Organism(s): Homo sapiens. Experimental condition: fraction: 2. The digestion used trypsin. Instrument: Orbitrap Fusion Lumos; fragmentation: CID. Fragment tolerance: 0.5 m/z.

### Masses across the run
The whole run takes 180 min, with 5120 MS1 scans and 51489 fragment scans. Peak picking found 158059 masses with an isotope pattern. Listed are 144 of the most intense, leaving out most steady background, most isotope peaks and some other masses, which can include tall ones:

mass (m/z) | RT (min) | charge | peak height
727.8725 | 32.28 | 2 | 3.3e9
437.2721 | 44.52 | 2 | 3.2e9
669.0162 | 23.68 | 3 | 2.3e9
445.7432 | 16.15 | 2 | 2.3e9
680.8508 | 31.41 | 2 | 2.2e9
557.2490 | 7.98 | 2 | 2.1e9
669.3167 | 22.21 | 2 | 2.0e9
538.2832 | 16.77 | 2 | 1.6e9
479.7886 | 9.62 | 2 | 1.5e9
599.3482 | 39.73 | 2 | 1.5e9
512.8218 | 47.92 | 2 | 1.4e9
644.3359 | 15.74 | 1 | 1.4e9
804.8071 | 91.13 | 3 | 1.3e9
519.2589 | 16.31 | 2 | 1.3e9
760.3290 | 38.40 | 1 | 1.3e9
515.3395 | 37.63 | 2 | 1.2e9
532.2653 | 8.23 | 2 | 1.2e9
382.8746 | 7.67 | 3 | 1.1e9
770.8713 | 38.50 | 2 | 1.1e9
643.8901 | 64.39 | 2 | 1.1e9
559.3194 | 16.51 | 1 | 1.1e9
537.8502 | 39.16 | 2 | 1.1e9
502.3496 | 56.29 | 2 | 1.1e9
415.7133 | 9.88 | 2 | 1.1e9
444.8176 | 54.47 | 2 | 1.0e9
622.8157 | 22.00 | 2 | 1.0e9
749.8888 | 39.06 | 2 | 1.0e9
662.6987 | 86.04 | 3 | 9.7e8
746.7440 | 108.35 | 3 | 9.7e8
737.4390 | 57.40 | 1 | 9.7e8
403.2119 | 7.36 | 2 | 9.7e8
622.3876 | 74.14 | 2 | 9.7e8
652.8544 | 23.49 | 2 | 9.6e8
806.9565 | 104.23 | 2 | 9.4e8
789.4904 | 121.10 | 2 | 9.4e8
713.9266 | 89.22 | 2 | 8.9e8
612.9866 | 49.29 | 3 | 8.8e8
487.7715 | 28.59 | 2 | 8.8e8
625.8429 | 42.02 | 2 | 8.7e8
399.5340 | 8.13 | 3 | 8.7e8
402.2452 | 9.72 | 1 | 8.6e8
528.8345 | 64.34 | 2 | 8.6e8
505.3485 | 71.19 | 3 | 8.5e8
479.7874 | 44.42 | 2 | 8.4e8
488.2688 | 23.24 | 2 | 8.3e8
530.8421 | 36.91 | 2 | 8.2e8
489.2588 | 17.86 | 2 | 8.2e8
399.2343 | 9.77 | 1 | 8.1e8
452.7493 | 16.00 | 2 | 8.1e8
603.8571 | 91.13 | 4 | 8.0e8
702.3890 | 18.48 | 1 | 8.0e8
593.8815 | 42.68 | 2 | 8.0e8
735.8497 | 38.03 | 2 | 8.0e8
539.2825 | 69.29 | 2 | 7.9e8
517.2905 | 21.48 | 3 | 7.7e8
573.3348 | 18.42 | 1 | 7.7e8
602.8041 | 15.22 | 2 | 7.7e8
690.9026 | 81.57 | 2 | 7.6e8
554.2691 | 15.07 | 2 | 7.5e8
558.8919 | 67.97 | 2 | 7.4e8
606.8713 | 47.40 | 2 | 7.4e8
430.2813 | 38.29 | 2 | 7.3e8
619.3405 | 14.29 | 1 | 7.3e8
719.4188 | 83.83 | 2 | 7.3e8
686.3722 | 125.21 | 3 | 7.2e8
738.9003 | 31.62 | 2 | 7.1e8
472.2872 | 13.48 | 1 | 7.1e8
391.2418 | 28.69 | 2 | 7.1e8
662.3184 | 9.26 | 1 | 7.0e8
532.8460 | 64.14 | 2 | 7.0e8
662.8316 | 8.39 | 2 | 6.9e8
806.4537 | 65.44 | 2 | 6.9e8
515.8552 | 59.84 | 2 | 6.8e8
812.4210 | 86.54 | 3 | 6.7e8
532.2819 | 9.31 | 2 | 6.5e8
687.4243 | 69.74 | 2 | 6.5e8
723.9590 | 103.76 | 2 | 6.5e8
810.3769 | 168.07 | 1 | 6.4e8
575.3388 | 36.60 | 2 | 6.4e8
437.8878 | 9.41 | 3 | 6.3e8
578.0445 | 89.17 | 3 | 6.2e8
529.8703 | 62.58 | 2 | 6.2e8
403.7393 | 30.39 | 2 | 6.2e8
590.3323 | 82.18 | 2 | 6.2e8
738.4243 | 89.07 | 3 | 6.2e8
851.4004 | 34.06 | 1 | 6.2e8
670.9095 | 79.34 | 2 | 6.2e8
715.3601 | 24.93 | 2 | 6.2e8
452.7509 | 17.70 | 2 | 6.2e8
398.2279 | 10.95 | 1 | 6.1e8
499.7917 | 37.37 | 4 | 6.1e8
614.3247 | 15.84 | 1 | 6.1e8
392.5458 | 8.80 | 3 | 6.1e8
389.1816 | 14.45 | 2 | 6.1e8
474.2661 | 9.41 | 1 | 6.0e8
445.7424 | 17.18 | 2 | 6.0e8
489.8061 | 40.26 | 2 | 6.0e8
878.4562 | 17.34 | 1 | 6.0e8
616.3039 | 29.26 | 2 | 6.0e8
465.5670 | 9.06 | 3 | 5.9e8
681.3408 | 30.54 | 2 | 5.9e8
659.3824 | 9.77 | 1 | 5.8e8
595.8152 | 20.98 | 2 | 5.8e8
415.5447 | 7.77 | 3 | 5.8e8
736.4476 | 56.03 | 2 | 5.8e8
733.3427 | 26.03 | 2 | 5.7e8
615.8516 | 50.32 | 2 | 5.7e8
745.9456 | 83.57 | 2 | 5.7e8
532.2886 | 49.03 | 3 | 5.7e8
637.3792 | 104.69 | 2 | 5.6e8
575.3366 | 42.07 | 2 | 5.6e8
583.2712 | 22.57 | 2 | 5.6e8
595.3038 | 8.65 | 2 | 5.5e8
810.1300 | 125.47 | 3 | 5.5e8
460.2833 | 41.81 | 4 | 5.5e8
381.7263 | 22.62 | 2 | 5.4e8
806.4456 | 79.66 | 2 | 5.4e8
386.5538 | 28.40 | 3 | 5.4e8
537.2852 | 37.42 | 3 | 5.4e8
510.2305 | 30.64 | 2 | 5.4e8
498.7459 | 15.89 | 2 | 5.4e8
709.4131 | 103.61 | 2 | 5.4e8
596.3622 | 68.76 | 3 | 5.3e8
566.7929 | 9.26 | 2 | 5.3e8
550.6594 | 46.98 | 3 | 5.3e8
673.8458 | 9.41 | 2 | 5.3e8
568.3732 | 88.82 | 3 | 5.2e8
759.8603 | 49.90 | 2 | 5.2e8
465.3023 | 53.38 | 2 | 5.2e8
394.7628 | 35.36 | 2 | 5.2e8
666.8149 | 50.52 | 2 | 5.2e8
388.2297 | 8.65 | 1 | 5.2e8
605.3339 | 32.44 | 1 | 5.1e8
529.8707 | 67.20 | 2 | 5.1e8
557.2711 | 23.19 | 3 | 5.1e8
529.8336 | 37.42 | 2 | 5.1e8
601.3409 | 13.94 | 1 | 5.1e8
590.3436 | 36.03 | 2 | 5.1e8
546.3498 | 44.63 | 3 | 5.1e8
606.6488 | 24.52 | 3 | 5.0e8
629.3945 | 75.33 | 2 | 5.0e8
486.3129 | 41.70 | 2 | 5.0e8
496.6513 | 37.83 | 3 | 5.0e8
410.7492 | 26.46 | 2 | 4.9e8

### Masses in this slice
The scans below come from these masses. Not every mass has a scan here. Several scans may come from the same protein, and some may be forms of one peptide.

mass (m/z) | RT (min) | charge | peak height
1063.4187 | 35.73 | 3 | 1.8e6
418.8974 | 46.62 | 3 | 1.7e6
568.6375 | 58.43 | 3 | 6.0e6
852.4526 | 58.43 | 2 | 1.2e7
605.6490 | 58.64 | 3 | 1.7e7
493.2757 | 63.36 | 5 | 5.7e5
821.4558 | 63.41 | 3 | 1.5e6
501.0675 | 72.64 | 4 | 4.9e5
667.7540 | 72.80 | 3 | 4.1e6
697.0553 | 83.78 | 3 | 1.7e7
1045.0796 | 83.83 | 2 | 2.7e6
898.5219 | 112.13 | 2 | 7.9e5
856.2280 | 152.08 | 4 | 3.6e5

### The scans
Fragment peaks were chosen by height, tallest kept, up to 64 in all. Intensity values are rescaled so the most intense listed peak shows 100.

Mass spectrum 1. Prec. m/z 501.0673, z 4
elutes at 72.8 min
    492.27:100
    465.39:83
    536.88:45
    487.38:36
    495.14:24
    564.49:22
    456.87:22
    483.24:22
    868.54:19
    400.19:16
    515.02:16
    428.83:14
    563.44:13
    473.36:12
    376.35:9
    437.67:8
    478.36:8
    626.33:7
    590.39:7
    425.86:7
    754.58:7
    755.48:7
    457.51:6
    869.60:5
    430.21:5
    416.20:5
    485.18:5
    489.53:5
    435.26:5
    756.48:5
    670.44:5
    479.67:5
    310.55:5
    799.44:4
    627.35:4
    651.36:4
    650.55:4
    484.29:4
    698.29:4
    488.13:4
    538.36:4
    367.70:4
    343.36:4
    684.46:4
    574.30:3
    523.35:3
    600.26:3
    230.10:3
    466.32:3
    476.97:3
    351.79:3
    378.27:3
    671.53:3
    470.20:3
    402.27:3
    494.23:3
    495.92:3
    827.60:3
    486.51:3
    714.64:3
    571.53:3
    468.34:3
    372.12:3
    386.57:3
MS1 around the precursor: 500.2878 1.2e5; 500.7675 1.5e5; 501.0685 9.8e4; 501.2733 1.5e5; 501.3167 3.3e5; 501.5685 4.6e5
Fragment annotation: {"y1 +K[TMT6plex]": 376.35, "y4 2+ +PVK[TMT6plex]": 465.39, "y5 2+ +V": 515.02, "y6 2+ +V": 564.49, "b3 +[TMT6plex]-NMV": 574.30, "b7 2+": 487.38, "b8 2+ +V": 536.88, "b6-H2O 2+": 428.83}
Candidate sequences:
1) [TMT6plex]-NMVQTAVVPVK[TMT6plex]K[TMT6plex] (prob. 99%)
From: Nuclear inhibitor of protein phosphatase 1 (PPP1R8, Q12972)

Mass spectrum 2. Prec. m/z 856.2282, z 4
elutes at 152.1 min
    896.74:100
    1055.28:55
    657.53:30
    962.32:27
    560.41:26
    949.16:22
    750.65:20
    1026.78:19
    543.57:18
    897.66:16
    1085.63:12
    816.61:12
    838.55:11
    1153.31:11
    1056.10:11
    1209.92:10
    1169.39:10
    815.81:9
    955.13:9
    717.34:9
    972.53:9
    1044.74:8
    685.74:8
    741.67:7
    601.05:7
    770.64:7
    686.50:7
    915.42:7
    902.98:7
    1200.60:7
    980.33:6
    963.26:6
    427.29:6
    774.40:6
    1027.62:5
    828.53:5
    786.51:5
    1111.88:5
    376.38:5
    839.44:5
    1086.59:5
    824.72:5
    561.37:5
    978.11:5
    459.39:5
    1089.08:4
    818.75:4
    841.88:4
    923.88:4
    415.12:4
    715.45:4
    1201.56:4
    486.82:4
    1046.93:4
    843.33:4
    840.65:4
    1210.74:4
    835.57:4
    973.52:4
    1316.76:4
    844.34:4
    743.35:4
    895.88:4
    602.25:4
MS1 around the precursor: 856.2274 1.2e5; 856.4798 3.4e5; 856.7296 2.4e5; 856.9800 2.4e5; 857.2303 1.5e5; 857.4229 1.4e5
Fragment annotation: {"y1 +K[TMT6plex]": 376.38, "y3 +PS": 560.41, "y12 2+": 896.74, "y13 2+ +M": 962.32, "y14 2+ +E": 1026.78, "y15 2+ +G": 1055.28, "y16 2+ +I": 1111.88, "y17 2+ +D": 1169.39, "b4": 715.45, "b5 +A": 786.51, "b6 +E": 915.42, "b7 +G": 972.53, "b8 +I": 1085.63, "b10 2+ +DI": 657.53, "b12 2+ +GE": 750.65, "b13 2+ +M": 815.81, "b19 2+": 1153.31, "b20 2+ +L": 1209.92, "y3 isotope": 561.37, "b7 isotope": 973.52, "b8 isotope": 1086.59}
Candidate sequences:
1) [TMT6plex]-ILQMAEGIDIGEMPSYDLVLSK[TMT6plex]PSK[TMT6plex] (prob. 99%)
From: NF-kappa-B-repressing factor (NKRF, O15226)

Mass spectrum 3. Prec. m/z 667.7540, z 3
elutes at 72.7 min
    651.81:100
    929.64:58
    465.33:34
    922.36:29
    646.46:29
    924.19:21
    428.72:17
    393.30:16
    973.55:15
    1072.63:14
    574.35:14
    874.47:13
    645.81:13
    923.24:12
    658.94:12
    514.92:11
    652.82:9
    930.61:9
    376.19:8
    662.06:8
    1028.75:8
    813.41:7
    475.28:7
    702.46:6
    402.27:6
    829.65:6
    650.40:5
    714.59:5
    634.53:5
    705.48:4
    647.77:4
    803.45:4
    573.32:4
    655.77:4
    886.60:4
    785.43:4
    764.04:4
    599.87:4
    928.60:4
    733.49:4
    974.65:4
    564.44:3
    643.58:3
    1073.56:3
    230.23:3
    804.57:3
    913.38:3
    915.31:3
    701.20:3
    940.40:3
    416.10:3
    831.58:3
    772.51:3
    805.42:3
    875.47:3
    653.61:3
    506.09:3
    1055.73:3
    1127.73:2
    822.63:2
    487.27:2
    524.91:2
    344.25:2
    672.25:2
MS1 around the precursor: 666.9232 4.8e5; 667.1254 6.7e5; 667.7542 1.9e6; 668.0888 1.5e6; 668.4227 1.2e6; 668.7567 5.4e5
The same neutral mass as scan 1, in a different charge state and at about the same time. Shared peaks include that scan's b3, b7 2+, y1, y4 2+, y5 2+ and y6 2+.
Fragment annotation: {"y1 +K[TMT6plex]": 376.19, "y2 +K[TMT6plex]": 733.49, "y4 +PV": 929.64, "y4 2+": 465.33, "y5 +V": 1028.75, "y5 2+": 514.92, "y6 +V": 1127.73, "y6 2+": 564.44, "y7 2+ +A": 599.87, "y8 2+ +T": 650.40, "y9 2+ +Q": 714.59, "y10 2+ +V": 764.04, "y11 2+ +M": 829.65, "b1 +[TMT6plex]-N": 344.25, "b2 +M": 475.28, "b3 +V": 574.35, "b4 +Q": 702.46, "b5 +T": 803.45, "b6 +A": 874.47, "b7 +V": 973.55, "b7 2+": 487.27, "b8 +V": 1072.63, "b5-H2O": 785.43, "b6-H2O 2+": 428.72, "prec-H2O 3+": 662.06, "b6 isotope": 875.47, "y4 isotope": 930.61, "b7 isotope": 974.65, "b8 isotope": 1073.56}
Candidate sequences:
1) [TMT6plex]-NMVQTAVVPVK[TMT6plex]K[TMT6plex] (prob. 99%)
From: Nuclear inhibitor of protein phosphatase 1 (PPP1R8, Q12972)

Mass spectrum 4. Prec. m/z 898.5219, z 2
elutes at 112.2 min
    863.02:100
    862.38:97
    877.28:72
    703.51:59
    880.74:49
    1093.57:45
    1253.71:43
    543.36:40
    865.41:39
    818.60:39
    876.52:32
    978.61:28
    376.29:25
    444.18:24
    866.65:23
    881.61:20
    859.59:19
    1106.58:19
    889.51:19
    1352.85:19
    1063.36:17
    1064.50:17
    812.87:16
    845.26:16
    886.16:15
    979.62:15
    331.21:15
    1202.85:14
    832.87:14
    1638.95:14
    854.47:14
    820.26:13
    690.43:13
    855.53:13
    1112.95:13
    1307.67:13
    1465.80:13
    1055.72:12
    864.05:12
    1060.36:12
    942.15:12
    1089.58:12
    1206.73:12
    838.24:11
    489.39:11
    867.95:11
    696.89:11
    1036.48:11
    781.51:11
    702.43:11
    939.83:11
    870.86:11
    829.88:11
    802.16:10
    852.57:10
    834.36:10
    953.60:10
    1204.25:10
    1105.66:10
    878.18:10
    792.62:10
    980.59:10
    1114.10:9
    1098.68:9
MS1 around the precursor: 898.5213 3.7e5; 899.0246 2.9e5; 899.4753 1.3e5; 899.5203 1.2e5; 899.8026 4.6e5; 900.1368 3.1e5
Fragment annotation: {"y1 +K[TMT6plex]": 376.29, "y2 +L": 489.39, "y4 +LT": 703.51, "y5 +D": 818.60, "y6 +C[Carbamidomethyl]": 978.61, "y7 +Q": 1106.58, "y8 +F": 1253.71, "y9 +V": 1352.85, "y10 +L": 1465.80, "b1 +[TMT6plex]-T": 331.21, "b2 +L": 444.18, "b3 +V": 543.36, "b4 +F": 690.43, "b7 +QC[Carbamidomethyl]D": 1093.57, "b8 +L": 1206.73, "b9 +T": 1307.67, "y7-NH3": 1089.58, "prec-H2O 2+": 889.51, "y6 isotope": 979.62}
Candidate sequences:
1) [TMT6plex]-TLVFQC[Carbamidomethyl]DLTLK[TMT6plex] (prob. 99%)
From: Rho GTPase-activating protein 29 (ARHGAP29, Q52LW3)

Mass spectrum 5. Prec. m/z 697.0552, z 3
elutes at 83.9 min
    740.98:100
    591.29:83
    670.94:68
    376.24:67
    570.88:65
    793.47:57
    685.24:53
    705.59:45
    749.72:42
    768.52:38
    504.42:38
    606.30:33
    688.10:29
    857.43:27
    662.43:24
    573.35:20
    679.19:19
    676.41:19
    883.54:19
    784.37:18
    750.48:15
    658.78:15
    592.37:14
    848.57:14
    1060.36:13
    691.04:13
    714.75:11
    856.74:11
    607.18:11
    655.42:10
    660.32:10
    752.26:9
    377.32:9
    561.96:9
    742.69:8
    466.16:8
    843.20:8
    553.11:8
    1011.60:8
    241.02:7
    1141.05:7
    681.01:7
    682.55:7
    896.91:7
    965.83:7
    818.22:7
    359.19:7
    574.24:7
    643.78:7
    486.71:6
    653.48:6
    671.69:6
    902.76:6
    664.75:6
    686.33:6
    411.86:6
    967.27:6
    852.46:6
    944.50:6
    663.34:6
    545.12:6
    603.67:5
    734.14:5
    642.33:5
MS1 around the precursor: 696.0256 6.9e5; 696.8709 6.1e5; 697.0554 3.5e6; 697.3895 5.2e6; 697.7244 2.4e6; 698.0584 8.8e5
Fragment annotation: {"y1 +K[TMT6plex]": 376.24, "y2 +Q": 504.42, "y3 +S": 591.29, "y4 +A": 662.43, "b4": 655.42, "b5 +L": 768.52, "b6 +D": 883.54, "b7 +Q": 1011.60, "b8 2+ +E": 570.88, "b9 2+ +A": 606.30, "b10 2+ +E": 670.94, "b11 2+ +S": 714.75, "b12 2+ +A": 749.72, "b13 2+ +S": 793.47, "b14 2+ +Q": 857.43, "y1-NH3": 359.19, "y3-H2O": 573.35, "b8-H2O 2+": 561.96, "b11-H2O 2+": 705.59, "b12-H2O 2+": 740.98, "b13-H2O 2+": 784.37, "b14-H2O 2+": 848.57, "prec-H2O 3+": 691.04, "y1 isotope": 377.32, "y3-H2O isotope": 574.24, "y3 isotope": 592.37, "y4 isotope": 663.34}
Candidate sequences:
1) [TMT6plex]-AQLLLDQEAESASQK[TMT6plex] (prob. 99%)
From: Rho GTPase-activating protein 29 (ARHGAP29, Q52LW3)

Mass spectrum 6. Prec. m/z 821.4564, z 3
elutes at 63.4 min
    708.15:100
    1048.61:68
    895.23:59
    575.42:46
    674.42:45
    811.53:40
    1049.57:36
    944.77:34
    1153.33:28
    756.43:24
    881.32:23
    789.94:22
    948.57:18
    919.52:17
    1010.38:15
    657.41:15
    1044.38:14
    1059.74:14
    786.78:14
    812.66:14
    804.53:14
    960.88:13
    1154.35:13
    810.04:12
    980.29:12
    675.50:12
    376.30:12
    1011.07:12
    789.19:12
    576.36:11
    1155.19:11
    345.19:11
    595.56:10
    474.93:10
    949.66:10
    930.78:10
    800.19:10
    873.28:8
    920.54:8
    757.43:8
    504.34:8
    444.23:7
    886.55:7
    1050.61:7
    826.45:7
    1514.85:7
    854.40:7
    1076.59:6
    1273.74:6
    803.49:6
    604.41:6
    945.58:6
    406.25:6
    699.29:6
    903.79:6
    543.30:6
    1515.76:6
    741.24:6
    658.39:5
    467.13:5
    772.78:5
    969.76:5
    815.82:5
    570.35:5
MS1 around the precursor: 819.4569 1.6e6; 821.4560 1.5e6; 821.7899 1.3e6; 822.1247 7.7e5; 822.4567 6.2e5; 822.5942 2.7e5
Fragment annotation: {"y1 +K[TMT6plex]": 376.30, "y2 +Q": 504.34, "y3 +A": 575.42, "y4 +V": 674.42, "y5 +H": 811.53, "y5 2+": 406.25, "y6 +H": 948.57, "y6 2+": 474.93, "y7 +Q": 1076.59, "y8 2+ +L": 595.56, "y10 2+ +PQ": 708.15, "y11 2+ +E": 772.78, "y13 2+ +VY": 903.79, "y14 2+ +N": 960.88, "y15 2+ +V": 1010.38, "y16 2+ +V": 1059.74, "b1 +[TMT6plex]-D": 345.19, "b2 +V": 444.23, "b3 +V": 543.30, "b4 +N": 657.41, "b5 +V": 756.43, "b6 +Y": 919.52, "b7 +E": 1048.61, "b9 +PQ": 1273.74, "b11 +LQ": 1514.85, "b12 2+ +H": 826.45, "b13 2+ +H": 895.23, "b14 2+ +V": 944.77, "b15 2+ +A": 980.29, "b16 2+ +Q": 1044.38, "prec-H2O 3+": 815.82, "y3 isotope": 576.36, "b4 isotope": 658.39, "y4 isotope": 675.50, "b5 isotope": 757.43, "y5 isotope": 812.66, "b6 isotope": 920.54, "y6 isotope": 949.66, "b7 isotope": 1049.57, "b11 isotope": 1515.76}
Candidate sequences:
1) [TMT6plex]-DVVNVYEPQLQHHVAQK[TMT6plex] (prob. 99%)
From: UDP-N-acetylhexosamine pyrophosphorylase (UAP1, Q16222)

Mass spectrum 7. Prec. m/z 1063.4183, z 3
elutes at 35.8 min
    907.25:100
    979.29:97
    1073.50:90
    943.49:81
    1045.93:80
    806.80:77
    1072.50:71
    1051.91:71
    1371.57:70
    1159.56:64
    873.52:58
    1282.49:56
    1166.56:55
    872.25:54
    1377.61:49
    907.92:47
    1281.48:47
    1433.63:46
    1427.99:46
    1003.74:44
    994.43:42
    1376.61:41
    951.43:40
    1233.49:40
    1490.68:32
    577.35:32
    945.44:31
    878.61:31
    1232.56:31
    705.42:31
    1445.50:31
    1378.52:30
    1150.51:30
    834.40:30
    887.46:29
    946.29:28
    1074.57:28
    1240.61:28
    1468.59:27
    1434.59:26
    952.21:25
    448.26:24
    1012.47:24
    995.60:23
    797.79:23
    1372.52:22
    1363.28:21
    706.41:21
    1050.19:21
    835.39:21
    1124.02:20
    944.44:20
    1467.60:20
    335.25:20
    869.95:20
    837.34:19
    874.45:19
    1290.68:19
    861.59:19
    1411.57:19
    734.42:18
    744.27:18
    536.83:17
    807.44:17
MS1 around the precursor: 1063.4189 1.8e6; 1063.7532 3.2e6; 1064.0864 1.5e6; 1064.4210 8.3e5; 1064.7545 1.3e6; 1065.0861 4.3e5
Fragment annotation: {"y2 +C[Carbamidomethyl]R": 335.25, "y3 +L": 448.26, "y4 +E": 577.35, "y5 +Q": 705.42, "y6 +E": 834.40, "y7 +C[Carbamidomethyl]": 994.43, "y9 +GD": 1166.56, "y10 +D": 1281.48, "y12 +GE": 1467.60, "y12 2+": 734.42, "y14 2+ +GS": 806.80, "y16 2+ +GS": 878.61, "y17 2+ +G": 907.25, "y19 2+ +GS": 979.29, "b5": 744.27, "b7 +QA": 943.49, "b8 +E": 1072.50, "b8 2+": 536.83, "b9 +C[Carbamidomethyl]": 1232.56, "b11 +GS": 1376.61, "b12 +G": 1433.63, "b13 +G": 1490.68, "b16 2+ +SGS": 861.59, "b26 2+": 1427.99, "b18-H2O 2+": 945.44, "b23-H2O 2+": 1233.49, "y14-NH3 2+ or y14-H2O 2+": 797.79, "y6 isotope": 835.39, "b7 isotope": 944.44, "y7 isotope": 995.60, "b12 isotope": 1434.59}
Candidate sequences:
1) [TMT6plex]-AGPC[Carbamidomethyl]EQAEC[Carbamidomethyl]GSGGSGSGEDGDC[Carbamidomethyl]EQELC[Carbamidomethyl]R (prob. 99%)
From: Agrin (AGRN, O00468)

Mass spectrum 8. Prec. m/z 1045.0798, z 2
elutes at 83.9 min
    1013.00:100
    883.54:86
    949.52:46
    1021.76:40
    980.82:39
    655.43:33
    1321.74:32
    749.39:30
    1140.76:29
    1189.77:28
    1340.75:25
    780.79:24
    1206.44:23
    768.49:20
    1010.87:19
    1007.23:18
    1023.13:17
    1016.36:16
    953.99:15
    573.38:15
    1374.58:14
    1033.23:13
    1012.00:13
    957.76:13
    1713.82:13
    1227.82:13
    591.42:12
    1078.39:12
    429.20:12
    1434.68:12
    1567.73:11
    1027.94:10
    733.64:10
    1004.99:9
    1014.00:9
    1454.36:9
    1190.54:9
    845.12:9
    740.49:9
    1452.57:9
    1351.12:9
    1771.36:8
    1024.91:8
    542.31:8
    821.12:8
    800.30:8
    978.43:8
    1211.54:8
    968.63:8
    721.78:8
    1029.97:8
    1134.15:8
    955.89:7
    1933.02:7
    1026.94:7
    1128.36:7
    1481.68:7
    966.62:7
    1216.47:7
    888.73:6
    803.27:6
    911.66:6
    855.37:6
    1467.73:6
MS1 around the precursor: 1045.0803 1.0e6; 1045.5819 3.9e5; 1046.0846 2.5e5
Same neutral mass as scan 5, at another charge and at about the same time. Shared peaks include that scan's b4, b5, b6 and y3.
Fragment annotation: {"y3 +SQK[TMT6plex]": 591.42, "y5 +SA": 749.39, "y7 +AE": 949.52, "y10 +DQE": 1321.74, "y11 +L": 1434.68, "b2 +[TMT6plex]-AQ": 429.20, "b3 +L": 542.31, "b4 +L": 655.43, "b5 +L": 768.49, "b6 +D": 883.54, "b8 +QE": 1140.76, "b9 +A": 1211.54, "b10 +E": 1340.75, "b14": 1713.82, "y3-H2O": 573.38, "b12-NH3": 1481.68, "b13-H2O": 1567.73, "a5": 740.49}
Candidate sequences:
1) [TMT6plex]-AQLLLDQEAESASQK[TMT6plex] (prob. 99%)
From: Rho GTPase-activating protein 29 (ARHGAP29, Q52LW3)

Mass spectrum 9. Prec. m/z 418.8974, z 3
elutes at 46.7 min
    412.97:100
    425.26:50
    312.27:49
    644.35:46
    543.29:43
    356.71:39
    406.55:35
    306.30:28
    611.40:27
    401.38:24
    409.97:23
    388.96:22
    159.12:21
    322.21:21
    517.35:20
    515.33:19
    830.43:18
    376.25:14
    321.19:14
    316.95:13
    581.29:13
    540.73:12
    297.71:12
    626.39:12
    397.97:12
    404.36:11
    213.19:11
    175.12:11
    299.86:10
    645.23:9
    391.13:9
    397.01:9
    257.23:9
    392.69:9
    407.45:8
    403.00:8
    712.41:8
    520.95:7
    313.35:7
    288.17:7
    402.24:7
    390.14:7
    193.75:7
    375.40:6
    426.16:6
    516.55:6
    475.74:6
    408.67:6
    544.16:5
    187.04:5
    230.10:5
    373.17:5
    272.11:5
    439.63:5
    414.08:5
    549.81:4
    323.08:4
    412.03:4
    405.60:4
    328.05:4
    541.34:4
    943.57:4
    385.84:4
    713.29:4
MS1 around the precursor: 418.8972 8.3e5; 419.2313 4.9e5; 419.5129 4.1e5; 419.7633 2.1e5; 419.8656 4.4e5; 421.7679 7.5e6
Fragment annotation: {"y1 +R": 175.12, "y2 +H": 312.27, "y3 +I": 425.26, "y3 2+": 213.19, "y4 +W": 611.40, "y4 2+": 306.30, "y5 +T": 712.41, "y5 2+": 356.71, "b3 +[TMT6plex]-SPE": 543.29, "b4 +T": 644.35, "b5 +W": 830.43, "b6 +I": 943.57, "b7 2+ +H": 540.73, "a3": 515.33, "prec-H2O 3+": 412.97, "immonium W": 159.12, "y3 isotope": 426.16, "b3 isotope": 544.16, "b4 isotope": 645.23, "y5 isotope": 713.29}
Candidate sequences:
1) [TMT6plex]-SPETWIHR (prob. 99%)
From: Protein prenyltransferase alpha subunit repeat-containing protein 1 (PTAR1, Q7Z6K3)

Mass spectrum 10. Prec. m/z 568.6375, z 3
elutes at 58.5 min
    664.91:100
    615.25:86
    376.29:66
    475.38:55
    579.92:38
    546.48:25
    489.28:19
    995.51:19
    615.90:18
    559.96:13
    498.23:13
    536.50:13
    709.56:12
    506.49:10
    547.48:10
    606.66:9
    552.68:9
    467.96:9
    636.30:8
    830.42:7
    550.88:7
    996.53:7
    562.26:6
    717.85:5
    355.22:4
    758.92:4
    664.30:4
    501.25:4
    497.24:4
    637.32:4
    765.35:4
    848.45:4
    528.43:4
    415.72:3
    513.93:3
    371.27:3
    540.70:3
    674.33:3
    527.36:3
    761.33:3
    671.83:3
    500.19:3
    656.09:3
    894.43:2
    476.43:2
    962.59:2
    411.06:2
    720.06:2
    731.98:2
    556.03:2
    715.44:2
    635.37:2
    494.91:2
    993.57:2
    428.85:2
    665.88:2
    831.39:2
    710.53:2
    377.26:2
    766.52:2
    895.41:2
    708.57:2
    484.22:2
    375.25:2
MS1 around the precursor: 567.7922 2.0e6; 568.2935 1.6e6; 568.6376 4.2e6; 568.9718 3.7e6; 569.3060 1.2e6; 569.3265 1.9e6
Fragment annotation: {"y1 +K[TMT6plex]": 376.29, "y2 +V": 475.38, "y3 +A": 546.48, "y4 +Y": 709.56, "y5 2+ +F": 428.85, "b4": 674.33, "b5 +S": 761.33, "b6 +S": 848.45, "b7 +F": 995.51, "b7 2+": 498.23, "b8 2+ +Y": 579.92, "b9 2+ +A": 615.25, "b10 2+ +V": 664.91, "b3-H2O": 527.36, "b6-H2O": 830.42, "b7-H2O 2+": 489.28, "y1 isotope": 377.26, "y2 isotope": 476.43, "y3 isotope": 547.48, "y4 isotope": 710.53, "b7 isotope": 996.53}
Candidate sequences:
1) [TMT6plex]-SNNESSFYAVK[TMT6plex] (prob. 99%)
From: Pre-mRNA-processing factor 39 (PRPF39, Q86UA1)

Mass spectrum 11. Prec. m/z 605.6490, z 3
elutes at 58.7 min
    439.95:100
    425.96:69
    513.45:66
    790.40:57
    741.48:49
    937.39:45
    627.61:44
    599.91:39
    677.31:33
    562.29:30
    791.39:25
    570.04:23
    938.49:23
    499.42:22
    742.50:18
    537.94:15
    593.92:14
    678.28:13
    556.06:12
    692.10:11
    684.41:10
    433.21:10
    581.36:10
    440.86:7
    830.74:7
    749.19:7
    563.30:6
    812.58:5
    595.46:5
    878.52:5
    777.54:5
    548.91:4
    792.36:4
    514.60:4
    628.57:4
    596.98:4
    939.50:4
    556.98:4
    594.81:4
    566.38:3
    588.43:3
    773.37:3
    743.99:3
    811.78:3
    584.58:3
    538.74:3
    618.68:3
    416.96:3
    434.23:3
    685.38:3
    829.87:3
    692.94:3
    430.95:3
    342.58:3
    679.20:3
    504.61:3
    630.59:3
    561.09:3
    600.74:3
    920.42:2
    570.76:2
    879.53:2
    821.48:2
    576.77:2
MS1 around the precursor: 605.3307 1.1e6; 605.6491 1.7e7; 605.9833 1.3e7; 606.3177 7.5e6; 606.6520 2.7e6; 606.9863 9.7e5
Fragment annotation: {"y4": 433.21, "y5 +E": 562.29, "y6 +D": 677.31, "y7 +I": 790.40, "y8 +F": 937.39, "y9 2+ +H": 537.94, "y10 2+ +G": 566.38, "y14 2+": 743.99, "b5": 684.41, "b6 +G": 741.48, "b7 +H": 878.52, "b7 2+": 439.95, "b8 2+ +F": 513.45, "b9 2+ +I": 570.04, "b10 2+ +D": 627.61, "b11 2+ +E": 692.10, "b13 2+ +NG": 777.54, "prec-H2O 3+": 599.91, "y4 isotope": 434.23, "y5 isotope": 563.30, "y6 isotope": 678.28, "b5 isotope": 685.38, "b6 isotope": 742.50, "y7 isotope": 791.39, "b7 isotope": 879.53, "y8 isotope": 938.49}
Candidate sequences:
1) [TMT6plex]-VLNAGGHFIDENGSR (prob. 99%)
From: UDP-N-acetylhexosamine pyrophosphorylase (UAP1, Q16222)

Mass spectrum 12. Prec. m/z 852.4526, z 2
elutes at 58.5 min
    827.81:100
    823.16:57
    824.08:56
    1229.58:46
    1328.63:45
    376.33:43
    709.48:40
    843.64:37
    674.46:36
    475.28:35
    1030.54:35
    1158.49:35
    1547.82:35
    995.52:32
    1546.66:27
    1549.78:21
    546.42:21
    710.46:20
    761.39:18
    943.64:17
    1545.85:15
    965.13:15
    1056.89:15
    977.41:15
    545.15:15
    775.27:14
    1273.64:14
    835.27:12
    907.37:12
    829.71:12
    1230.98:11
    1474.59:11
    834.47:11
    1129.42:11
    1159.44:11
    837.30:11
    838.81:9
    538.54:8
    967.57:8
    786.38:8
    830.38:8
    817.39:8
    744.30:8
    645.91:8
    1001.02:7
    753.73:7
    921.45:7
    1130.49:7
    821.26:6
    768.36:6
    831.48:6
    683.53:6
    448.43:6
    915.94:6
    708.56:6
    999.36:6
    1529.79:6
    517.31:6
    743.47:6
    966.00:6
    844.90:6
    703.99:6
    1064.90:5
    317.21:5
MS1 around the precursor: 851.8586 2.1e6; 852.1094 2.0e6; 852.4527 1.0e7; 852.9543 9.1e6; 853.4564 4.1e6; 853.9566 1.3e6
Same neutral mass as scan 10, in a different charge state and at about the same time. The peaks in common include scan 10's b4, b5, b7, y1, y2, y3 and y4.
Fragment annotation: {"y1 +K[TMT6plex]": 376.33, "y2 +V": 475.28, "y3 +A": 546.42, "y4 +Y": 709.48, "y6 +SF": 943.64, "y7 +S": 1030.54, "y9 +NE": 1273.64, "b1 +[TMT6plex]-S": 317.21, "b4 +NNE": 674.46, "b5 +S": 761.39, "b7 +SF": 995.52, "b8 +Y": 1158.49, "b9 +A": 1229.58, "b10 +V": 1328.63, "b5-H2O": 743.47, "b5-NH3": 744.30, "b6-H2O": 830.38, "b7-H2O": 977.41, "a3": 517.31, "prec-H2O 2+": 843.64, "y4 isotope": 710.46, "b8 isotope": 1159.44}
Candidate sequences:
1) [TMT6plex]-SNNESSFYAVK[TMT6plex] (prob. 99%)
From: Pre-mRNA-processing factor 39 (PRPF39, Q86UA1)

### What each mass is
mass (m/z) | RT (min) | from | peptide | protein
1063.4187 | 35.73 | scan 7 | [TMT6plex]-AGPC[Carbamidomethyl]EQAEC[Carbamidomethyl]GSGGSGSGEDGDC[Carbamidomethyl]EQELC[Carbamidomethyl]R | AGRN
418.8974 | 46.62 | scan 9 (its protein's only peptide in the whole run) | [TMT6plex]-SPETWIHR | PTAR1 (rests on one peptide)
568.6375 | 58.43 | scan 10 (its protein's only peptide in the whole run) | [TMT6plex]-SNNESSFYAVK[TMT6plex] | PRPF39 (rests on one peptide)
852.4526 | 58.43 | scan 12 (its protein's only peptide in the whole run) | [TMT6plex]-SNNESSFYAVK[TMT6plex] | PRPF39 (rests on one peptide)
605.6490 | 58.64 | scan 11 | [TMT6plex]-VLNAGGHFIDENGSR | UAP1
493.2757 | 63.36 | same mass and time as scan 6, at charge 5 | [TMT6plex]-DVVNVYEPQLQHHVAQK[TMT6plex] | UAP1
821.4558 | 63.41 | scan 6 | [TMT6plex]-DVVNVYEPQLQHHVAQK[TMT6plex] | UAP1
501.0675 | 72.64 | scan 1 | [TMT6plex]-NMVQTAVVPVK[TMT6plex]K[TMT6plex] | PPP1R8
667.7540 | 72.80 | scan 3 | [TMT6plex]-NMVQTAVVPVK[TMT6plex]K[TMT6plex] | PPP1R8
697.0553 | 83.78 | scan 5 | [TMT6plex]-AQLLLDQEAESASQK[TMT6plex] | ARHGAP29
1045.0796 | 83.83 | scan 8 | [TMT6plex]-AQLLLDQEAESASQK[TMT6plex] | ARHGAP29
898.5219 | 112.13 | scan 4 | [TMT6plex]-TLVFQC[Carbamidomethyl]DLTLK[TMT6plex] | ARHGAP29
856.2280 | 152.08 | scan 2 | [TMT6plex]-ILQMAEGIDIGEMPSYDLVLSK[TMT6plex]PSK[TMT6plex] | NKRF

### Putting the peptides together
- Scans 4, 5 and 8: 2 peptides of Rho GTPase-activating protein 29 (ARHGAP29, Q52LW3). These scans cover residues 416-426 and 971-985 of its 1261 residues.
- Scans 6 and 11: 2 peptides of UDP-N-acetylhexosamine pyrophosphorylase (UAP1, Q16222). These scans cover residues 340-356 and 433-447 of its 522 residues.